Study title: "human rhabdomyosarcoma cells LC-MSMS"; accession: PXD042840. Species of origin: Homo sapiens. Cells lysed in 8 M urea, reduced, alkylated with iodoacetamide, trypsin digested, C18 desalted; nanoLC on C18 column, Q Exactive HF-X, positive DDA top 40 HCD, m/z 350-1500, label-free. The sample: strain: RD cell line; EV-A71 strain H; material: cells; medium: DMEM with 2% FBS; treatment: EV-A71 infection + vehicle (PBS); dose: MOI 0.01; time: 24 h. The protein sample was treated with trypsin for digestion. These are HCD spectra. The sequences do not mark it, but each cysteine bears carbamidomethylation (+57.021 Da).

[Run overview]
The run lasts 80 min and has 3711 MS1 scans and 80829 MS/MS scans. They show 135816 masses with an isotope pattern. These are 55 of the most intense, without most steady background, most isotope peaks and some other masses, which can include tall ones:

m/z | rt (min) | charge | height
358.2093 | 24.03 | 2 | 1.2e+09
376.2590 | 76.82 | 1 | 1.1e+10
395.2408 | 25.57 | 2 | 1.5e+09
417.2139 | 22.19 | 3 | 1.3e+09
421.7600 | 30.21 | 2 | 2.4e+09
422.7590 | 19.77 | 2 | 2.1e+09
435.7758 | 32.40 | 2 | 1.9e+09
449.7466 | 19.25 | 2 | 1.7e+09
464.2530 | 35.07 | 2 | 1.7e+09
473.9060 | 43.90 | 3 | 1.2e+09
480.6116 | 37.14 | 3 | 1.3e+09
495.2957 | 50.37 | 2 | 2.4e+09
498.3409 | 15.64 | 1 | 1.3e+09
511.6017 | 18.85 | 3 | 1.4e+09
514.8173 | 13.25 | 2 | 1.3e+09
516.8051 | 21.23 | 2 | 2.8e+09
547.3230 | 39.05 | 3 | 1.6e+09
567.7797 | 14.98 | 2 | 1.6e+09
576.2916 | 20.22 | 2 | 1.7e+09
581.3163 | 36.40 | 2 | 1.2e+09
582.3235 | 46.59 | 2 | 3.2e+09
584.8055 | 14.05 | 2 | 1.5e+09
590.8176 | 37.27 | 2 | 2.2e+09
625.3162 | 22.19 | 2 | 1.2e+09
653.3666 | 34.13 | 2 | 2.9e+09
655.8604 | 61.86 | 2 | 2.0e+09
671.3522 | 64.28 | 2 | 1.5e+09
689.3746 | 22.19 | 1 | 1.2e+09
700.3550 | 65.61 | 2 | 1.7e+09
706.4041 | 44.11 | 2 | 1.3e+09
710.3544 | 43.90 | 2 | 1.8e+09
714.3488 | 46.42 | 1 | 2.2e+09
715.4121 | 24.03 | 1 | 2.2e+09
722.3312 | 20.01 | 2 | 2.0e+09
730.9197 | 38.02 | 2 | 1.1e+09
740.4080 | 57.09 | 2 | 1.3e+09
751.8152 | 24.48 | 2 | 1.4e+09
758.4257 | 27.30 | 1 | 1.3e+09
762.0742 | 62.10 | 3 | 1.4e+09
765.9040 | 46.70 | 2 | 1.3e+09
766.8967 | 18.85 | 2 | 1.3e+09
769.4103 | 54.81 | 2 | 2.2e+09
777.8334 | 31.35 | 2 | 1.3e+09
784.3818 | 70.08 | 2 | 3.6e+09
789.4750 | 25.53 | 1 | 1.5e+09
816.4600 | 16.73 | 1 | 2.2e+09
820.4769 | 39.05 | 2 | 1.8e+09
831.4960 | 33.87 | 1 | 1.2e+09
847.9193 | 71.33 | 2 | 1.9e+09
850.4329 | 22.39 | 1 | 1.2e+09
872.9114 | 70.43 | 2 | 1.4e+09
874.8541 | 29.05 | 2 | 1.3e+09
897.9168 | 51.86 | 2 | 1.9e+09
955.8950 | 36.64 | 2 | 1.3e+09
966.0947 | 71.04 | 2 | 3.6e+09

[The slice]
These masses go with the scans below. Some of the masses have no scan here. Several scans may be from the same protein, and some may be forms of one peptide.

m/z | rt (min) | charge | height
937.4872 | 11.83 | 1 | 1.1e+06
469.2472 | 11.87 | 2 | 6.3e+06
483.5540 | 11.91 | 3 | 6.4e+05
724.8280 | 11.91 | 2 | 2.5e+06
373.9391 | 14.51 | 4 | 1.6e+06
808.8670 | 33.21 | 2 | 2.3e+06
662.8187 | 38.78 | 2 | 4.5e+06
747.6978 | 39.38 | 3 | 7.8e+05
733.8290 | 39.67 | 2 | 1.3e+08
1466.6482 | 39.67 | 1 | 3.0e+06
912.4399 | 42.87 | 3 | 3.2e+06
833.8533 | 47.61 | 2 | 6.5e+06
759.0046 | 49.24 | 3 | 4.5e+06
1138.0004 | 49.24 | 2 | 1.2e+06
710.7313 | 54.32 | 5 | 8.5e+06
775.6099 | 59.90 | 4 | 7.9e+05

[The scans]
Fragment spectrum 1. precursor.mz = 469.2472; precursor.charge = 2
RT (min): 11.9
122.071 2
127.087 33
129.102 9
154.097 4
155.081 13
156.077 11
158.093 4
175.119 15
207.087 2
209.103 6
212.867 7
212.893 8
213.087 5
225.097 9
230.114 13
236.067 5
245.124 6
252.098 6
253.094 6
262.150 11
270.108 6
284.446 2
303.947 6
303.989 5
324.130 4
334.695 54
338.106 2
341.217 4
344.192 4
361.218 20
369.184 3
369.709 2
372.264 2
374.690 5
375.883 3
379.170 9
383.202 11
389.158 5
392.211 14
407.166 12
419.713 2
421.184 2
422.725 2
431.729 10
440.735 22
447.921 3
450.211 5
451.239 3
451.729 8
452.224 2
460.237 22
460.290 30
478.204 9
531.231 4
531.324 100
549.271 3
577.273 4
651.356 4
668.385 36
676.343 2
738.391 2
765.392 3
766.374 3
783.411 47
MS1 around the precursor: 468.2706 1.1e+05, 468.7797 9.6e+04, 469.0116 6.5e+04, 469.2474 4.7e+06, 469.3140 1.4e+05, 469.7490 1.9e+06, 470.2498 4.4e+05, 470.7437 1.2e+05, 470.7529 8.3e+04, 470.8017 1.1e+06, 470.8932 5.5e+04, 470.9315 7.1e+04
Ions assigned: y1 175.12, y2 262.15, y3 361.22, y4 460.29, y5 531.32, y6 668.39, y6(2+) 334.70, y7 783.41, y7(2+) 392.21, y8(2+) 440.74, b2 155.08, b3 270.11, b4 407.17, b5 478.20, b6 577.27, b7 676.34, y1-NH3 158.09, y2-NH3 245.12, y3-NH3 344.19, y6-NH3 651.36, y7-H2O 765.39, y7-H2O(2+) 383.20, y8-H2O(2+) 431.73, b3-H2O 252.10, b4-H2O 389.16, a2 127.09, a4 379.17, a5 450.21, p-H2O(2+) 460.24, int(HA) 209.10, int(PN[Deamidated]) 213.09, int(N[Deamidated]H-CO) 225.10, int(N[Deamidated]H) 253.09, int(N[Deamidated]HA) 324.13, int(PN[Deamidated]HA) 421.18
Interpretation: GPN[Deamidated]HAVVSR
Reliability: almost certain, 99%
From: Serotransferrin (TF, Q29443, Bos taurus), a common contaminant

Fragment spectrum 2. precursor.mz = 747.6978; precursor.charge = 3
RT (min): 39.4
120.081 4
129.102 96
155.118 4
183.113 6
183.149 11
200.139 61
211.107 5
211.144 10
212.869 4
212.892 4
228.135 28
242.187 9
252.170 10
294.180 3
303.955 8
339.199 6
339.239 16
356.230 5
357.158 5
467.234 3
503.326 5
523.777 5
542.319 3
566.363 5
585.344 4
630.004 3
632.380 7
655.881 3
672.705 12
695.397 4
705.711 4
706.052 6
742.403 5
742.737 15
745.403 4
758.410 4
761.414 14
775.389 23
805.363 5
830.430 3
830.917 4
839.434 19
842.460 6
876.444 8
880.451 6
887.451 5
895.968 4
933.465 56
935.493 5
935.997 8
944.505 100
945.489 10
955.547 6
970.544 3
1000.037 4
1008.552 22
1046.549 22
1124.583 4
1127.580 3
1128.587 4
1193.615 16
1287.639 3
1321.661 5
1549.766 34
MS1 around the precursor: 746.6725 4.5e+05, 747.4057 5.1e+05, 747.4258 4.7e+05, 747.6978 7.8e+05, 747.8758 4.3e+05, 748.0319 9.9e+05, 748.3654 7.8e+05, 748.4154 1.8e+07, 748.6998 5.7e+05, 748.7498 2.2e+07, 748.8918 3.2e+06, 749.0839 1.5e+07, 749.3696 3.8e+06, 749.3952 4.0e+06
Ions assigned: y11 1124.58, y12 1287.64, b2 228.14, b2-NH3 211.11, a2 200.14
Interpretation: VQSCPDPAVYGVVQSGDHIGR
Reliability: about even, 50%
From: (E3-independent) E2 ubiquitin-conjugating enzyme (UBE2O, Q9C0C9), if the peptide is right

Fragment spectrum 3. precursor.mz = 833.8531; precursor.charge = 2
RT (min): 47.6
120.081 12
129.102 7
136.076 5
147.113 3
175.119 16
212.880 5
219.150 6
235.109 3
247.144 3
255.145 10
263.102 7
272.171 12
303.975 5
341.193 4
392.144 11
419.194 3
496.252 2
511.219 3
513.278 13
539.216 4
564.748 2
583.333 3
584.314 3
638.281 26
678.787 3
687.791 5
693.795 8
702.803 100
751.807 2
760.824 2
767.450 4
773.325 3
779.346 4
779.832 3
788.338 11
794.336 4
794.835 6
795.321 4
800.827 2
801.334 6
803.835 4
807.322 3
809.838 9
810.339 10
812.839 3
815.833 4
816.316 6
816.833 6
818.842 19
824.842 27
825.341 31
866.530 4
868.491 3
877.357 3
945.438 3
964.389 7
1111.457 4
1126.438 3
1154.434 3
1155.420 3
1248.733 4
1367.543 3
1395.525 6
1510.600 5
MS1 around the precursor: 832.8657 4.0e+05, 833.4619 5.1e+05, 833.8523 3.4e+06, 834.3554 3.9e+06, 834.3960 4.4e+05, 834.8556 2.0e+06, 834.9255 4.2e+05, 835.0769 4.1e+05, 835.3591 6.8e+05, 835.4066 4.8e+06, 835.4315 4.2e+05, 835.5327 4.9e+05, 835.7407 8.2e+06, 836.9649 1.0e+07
Ions assigned: no ion series assigned
Interpretation: no peptide assigned

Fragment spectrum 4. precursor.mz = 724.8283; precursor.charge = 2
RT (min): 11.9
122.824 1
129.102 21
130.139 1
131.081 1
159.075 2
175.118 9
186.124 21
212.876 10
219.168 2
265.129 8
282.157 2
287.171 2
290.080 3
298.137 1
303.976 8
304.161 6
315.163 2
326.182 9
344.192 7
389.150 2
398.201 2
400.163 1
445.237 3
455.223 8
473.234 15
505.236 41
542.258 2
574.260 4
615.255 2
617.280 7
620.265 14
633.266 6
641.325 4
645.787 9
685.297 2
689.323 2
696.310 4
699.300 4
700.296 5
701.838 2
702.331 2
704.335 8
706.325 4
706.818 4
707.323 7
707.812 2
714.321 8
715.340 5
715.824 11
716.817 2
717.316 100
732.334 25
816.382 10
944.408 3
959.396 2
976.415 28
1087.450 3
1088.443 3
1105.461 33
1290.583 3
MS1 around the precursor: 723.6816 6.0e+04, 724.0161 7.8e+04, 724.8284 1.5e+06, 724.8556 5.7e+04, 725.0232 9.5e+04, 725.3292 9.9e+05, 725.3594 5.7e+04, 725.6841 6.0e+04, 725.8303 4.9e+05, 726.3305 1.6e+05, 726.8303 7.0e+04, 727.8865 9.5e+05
Ions assigned: y1 175.12, y2 304.16, y4 505.24, y5 620.27, y6 717.32, y7 816.38, y8 976.42, y9 1105.46, y10(2+) 617.28, y11 1290.58, y11(2+) 645.79, y12(2+) 696.31, b2 159.08, b4 344.19, b5 473.23, b6 633.27, b7 732.33, b9 944.41, y6-H2O 699.30, y6-NH3 700.30, y8-NH3 959.40, y9-H2O 1087.45, b4-H2O 326.18, b5-H2O 455.22, b6-H2O 615.26, b7-H2O 714.32, a2 131.08, a5 445.24, a7 704.34, p-H2O(2+) 715.82, int(GK) 186.12, int(TGK) 287.17, int(EC) 290.08, int(GKE) 315.16, int(ECV) 389.15
Interpretation: GTGKECVPN[Deamidated]SNER
Reliability: almost certain, 98%
From: Serotransferrin (TF, Q29443, Bos taurus), a common contaminant

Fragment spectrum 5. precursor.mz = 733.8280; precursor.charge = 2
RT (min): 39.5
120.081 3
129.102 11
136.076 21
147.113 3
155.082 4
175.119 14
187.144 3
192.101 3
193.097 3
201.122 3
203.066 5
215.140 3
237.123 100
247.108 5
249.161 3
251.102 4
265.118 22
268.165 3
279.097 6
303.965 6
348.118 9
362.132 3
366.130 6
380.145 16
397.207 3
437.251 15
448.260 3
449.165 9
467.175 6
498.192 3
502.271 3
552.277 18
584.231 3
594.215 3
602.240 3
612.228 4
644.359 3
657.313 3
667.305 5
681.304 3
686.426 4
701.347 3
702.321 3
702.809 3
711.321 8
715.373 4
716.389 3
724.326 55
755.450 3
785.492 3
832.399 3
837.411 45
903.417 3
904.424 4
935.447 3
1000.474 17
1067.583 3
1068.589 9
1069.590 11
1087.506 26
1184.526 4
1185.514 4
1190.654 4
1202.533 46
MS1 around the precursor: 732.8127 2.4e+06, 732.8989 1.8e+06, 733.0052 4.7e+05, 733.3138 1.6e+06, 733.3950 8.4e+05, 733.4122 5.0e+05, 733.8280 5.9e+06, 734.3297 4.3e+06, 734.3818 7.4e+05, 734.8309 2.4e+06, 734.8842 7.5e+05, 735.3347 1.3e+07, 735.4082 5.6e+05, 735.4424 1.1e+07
Ions assigned: y1 175.12, y3 437.25, y4 552.28, y5 667.31, y6 724.33, y7 837.41, y8 1000.47, y9 1087.51, y10 1202.53, b2 265.12, b3 380.15, b4 467.18, y10-H2O 1184.53, y10-NH3 1185.51, b2-H2O 247.11, b3-H2O 362.13, b4-H2O 449.17, b5-H2O 612.23, a2 237.12, int(DS) 203.07, int(SY) 251.10, int(YD) 279.10, int(YDS-H2O) 348.12, int(YDS) 366.13, imm(Y) 136.08
Interpretation: TYDSYLGDDYVR
Reliability: almost certain, 99%
From: Serotransferrin (TF, Q29443, Bos taurus), a common contaminant

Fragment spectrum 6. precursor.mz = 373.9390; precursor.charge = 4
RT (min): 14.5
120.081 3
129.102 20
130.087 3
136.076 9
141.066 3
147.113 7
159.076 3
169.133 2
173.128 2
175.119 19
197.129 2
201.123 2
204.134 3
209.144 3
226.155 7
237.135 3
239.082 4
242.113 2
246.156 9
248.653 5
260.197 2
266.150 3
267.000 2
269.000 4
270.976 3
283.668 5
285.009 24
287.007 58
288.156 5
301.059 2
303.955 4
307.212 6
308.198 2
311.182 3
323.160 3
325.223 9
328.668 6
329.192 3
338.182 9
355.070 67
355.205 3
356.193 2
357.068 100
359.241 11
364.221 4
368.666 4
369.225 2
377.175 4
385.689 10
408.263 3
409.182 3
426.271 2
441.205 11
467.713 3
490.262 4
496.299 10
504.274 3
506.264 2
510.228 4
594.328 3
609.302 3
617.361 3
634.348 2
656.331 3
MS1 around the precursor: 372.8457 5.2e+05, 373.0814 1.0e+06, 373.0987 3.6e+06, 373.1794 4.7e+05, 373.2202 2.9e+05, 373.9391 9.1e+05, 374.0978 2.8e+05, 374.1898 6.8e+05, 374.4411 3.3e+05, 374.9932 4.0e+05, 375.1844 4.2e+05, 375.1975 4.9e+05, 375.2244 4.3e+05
Ions assigned: y1 175.12, y2 246.16, y3 359.24, y4 496.30, y4(2+) 248.65, y5 656.33, y5(2+) 328.67, y6(2+) 385.69, y7(2+) 441.21, b2 226.16, b3 325.22, b4 426.27, y6-NH3(2+) 377.18, b3-H2O 307.21, b3-NH3 308.20, b4-H2O 408.26, b6-H2O 594.33
Interpretation: KPVTDAE[Dehydrated]NCHLAR
Reliability: about even, 55%
Lower-ranked matches: KPVTD[Dehydrated]AENCHLAR - less likely, 25%; KPVT[Dehydrated]DAENCHLAR - less likely, 10%
From: Serotransferrin (TF, Q29443, Bos taurus), a common contaminant

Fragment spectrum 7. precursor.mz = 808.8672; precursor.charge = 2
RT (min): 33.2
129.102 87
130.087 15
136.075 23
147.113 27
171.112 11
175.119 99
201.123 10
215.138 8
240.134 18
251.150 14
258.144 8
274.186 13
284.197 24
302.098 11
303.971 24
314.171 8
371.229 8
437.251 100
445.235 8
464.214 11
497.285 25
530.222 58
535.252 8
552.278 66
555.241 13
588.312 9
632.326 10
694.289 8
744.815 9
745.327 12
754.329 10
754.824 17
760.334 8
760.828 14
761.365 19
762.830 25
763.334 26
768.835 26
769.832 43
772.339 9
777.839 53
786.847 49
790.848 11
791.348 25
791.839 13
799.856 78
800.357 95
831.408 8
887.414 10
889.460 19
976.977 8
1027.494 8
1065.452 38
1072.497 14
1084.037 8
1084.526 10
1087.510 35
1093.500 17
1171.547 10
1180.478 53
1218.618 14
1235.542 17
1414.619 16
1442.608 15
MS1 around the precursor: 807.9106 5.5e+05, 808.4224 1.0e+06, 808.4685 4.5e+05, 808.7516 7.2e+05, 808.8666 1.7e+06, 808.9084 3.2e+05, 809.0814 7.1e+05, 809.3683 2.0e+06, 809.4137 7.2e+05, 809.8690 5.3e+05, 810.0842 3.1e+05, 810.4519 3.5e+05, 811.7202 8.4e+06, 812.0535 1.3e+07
Compared with scan 5, this peptide measures about 150.08 Da heavier. The peaks in common include that scan's y1, y3, y4 and y9. Shifted by that mass: that scan's b3 to 530.22 (b4 here).
Ions assigned: y1 175.12, y2 274.19, y3 437.25, y4 552.28, y9 1087.51, y11(2+) 694.29, y12(2+) 744.82, b4 530.22, b9 1065.45, b10 1180.48, b12 1442.61, y4-NH3 535.25, a12 1414.62, p-H2O(2+) 799.86, p-NH3(2+) 800.36, int(LG) 171.11, imm(Y) 136.08
Interpretation: KTYDSYLGDDYVR with a sodium ion in place of a proton (+21.982 Da) (unlocalised)
Reliability: highly likely, 90%
From: Serotransferrin (TF, Q29443, Bos taurus), a common contaminant

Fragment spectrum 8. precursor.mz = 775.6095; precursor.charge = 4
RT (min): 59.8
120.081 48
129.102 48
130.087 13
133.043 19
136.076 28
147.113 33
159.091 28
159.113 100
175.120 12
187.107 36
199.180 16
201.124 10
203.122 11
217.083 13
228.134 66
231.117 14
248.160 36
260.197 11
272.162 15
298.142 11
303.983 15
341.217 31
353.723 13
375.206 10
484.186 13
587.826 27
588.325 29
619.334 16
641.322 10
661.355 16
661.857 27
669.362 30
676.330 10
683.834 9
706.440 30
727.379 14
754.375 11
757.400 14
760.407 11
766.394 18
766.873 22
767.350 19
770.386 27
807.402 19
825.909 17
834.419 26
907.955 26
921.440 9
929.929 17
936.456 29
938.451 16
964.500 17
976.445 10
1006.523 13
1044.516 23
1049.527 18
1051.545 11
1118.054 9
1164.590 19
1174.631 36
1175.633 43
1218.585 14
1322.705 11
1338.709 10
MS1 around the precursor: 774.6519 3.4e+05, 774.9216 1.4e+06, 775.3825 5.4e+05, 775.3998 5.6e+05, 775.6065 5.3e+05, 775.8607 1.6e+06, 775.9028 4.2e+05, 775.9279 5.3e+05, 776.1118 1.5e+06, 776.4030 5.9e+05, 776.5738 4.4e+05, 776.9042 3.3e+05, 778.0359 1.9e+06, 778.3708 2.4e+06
Ions assigned: y1 147.11, y2 248.16, y11(2+) 669.36, y13(2+) 770.39, y14(2+) 834.42, y15(2+) 907.96, y16(2+) 964.50, y17(2+) 1044.52, y18(2+) 1118.05, y20(2+) 1218.59, b2 187.11, y1-H2O 129.10, y1-NH3 130.09, y14-NH3(2+) 825.91, a2 159.11, imm(F) 120.08, imm(C(cam)) 133.04
Interpretation: SVTDCTSNFCLFQSN[Deamidated]SKDLLFRDDTK
Reliability: highly likely, 85%
From: Serotransferrin (TF, Q29443, Bos taurus), a common contaminant

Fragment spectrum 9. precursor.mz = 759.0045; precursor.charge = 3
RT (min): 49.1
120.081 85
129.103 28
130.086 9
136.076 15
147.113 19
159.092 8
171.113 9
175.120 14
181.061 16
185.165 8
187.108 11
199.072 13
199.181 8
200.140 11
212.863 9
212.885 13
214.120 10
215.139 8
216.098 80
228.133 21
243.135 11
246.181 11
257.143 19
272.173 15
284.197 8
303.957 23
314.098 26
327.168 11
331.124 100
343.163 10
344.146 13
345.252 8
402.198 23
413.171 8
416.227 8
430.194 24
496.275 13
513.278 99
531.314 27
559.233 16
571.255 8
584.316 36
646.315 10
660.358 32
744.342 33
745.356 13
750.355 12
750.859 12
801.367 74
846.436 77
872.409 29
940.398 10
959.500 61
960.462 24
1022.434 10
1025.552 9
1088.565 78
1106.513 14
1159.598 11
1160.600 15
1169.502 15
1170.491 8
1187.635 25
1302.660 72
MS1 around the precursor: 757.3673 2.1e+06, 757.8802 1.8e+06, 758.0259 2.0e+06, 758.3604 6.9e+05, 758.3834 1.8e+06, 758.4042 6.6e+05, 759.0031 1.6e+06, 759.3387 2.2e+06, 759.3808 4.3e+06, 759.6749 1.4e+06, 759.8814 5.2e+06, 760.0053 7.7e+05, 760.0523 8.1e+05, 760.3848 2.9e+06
Ions assigned: y1 175.12, y2 272.17, y4 416.23, y5 513.28, y5(2+) 257.14, y6 584.32, y7 744.34, y8 801.37, y9 872.41, y11 1106.51, b2 228.13, b3 343.16, b8 1022.43, b9 1169.50, a2 200.14, int(SAG) 216.10, imm(F) 120.08
Interpretation: INN[Deamidated]CKFDEFFSAGCAPGSPR
Reliability: highly likely, 85%
Lower-ranked matches: IN[Deamidated]NCKFDEFFSAGCAPGSPR - less likely, 10%
From: Serotransferrin (TF, Q29443, Bos taurus), a common contaminant

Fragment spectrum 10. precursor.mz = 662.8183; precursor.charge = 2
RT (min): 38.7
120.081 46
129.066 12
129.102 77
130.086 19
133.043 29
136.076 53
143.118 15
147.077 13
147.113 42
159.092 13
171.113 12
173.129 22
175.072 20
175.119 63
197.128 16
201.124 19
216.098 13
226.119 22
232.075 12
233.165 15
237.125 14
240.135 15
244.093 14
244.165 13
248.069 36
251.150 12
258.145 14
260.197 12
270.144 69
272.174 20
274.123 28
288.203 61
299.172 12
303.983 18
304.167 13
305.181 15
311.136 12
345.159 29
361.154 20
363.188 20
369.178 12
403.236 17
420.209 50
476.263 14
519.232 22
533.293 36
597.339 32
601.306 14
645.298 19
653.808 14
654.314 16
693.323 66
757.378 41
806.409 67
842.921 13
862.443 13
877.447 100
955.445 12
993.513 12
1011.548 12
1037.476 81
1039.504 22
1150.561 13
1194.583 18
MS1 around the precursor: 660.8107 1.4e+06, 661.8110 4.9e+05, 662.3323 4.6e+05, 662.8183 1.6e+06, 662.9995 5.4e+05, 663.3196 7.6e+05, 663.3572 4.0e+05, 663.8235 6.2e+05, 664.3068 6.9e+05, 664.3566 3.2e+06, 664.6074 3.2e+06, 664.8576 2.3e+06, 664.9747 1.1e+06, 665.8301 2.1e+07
Ions assigned: y1 147.11, y3 363.19, y4 420.21, y5 533.29, y6 693.32, y7 806.41, y8 877.45, y9 1037.48, y10 1150.56, b2 175.07, y1-H2O 129.10, y1-NH3 130.09, y2-H2O 258.15, b3-H2O 270.14, a2 147.08, p-H2O(2+) 653.81, int(LCA) 345.16, int(SLC) 361.15, imm(C(cam)) 133.04, p-H2O(2+) isotope 654.31
Interpretation: SSLCALCIGSEK
Reliability: almost certain, 99%
From: Serotransferrin (TF, Q29443, Bos taurus), a common contaminant

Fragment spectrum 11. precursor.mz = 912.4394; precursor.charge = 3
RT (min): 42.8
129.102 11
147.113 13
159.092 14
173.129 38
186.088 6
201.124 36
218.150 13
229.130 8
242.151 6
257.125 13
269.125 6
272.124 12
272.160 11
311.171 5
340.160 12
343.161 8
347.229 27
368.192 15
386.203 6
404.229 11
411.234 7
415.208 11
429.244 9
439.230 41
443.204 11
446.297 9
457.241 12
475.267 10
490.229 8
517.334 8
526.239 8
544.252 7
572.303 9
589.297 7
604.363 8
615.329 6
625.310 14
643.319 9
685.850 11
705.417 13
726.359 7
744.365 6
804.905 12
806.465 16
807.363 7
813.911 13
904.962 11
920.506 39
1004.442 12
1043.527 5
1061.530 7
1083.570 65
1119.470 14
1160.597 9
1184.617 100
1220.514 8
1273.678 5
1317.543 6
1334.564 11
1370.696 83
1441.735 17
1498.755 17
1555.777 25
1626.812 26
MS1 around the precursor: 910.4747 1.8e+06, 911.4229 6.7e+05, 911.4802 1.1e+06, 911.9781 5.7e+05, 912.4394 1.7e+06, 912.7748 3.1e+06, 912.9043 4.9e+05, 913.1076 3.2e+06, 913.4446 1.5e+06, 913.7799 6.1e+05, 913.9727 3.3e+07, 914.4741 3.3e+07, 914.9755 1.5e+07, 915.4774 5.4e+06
Ions assigned: y1 147.11, y2 218.15, y3 404.23, y4 475.27, y9 1004.44, y10 1119.47, y11 1220.51, y12 1334.56, b3 272.12, b4 343.16, b5 490.23, b6 589.30, b10 1061.53, b11 1160.60, b12 1273.68, y1-H2O 129.10, y2-NH3 201.12, y12-NH3 1317.54, b14-NH3 1498.76, int(IQNT) 457.24, imm(W) 159.09
Interpretation: GDVAFVKDQTVIQNTDGNN[Deamidated]NEAWAK
Reliability: less likely, 35%
Lower-ranked matches: GDVAFVKDQTVIQNTDGNNN[Deamidated]EAWAK - less likely, 35%; GDVAFVKDQTVIQNTDGN[Deamidated]NNEAWAK - less likely, 30%
From: Serotransferrin (TF, Q29443, Bos taurus), a common contaminant

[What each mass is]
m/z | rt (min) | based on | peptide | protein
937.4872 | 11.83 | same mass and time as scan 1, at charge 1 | GPN[Deamidated]HAVVSR | TF of Bos taurus, a contaminant
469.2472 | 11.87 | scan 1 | GPN[Deamidated]HAVVSR | TF of Bos taurus, a contaminant
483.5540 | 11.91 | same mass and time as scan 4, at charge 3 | GTGKECVPN[Deamidated]SNER | TF of Bos taurus, a contaminant
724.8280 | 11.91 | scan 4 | GTGKECVPN[Deamidated]SNER | TF of Bos taurus, a contaminant
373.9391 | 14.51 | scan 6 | KPVTDAE[Dehydrated]NCHLAR (site uncertain) | TF of Bos taurus, a contaminant
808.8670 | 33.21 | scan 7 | KTYDSYLGDDYVR, carrying a sodium ion in place of a proton (+21.982 Da) at an undetermined site | TF of Bos taurus, a contaminant
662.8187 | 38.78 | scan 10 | SSLCALCIGSEK | TF of Bos taurus, a contaminant
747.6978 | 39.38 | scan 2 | VQSCPDPAVYGVVQSGDHIGR (only a guess) | UBE2O, if the peptide is right
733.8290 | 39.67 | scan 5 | TYDSYLGDDYVR | TF of Bos taurus, a contaminant
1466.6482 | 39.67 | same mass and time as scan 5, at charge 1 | TYDSYLGDDYVR | TF of Bos taurus, a contaminant
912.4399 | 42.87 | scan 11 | GDVAFVKDQTVIQNTDGNN[Deamidated]NEAWAK (site uncertain) | TF of Bos taurus, a contaminant
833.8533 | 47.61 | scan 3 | unlabelled | -
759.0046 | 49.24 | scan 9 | INN[Deamidated]CKFDEFFSAGCAPGSPR (site uncertain) | TF of Bos taurus, a contaminant
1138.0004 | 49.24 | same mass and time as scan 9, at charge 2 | INN[Deamidated]CKFDEFFSAGCAPGSPR (site uncertain) | TF of Bos taurus, a contaminant
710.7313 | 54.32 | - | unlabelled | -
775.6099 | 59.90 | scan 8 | SVTDCTSNFCLFQSN[Deamidated]SKDLLFRDDTK | TF of Bos taurus, a contaminant

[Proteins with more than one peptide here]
- Scans 1, 4, 5, 6, 7, 8, 9, 10 and 11: 9 peptides of Serotransferrin (TF, Q29443, Bos taurus), a common contaminant. These scans cover residues 494-513, 515-539, 554-578, 595-616, 637-662 and 670-682 of its 704 residues.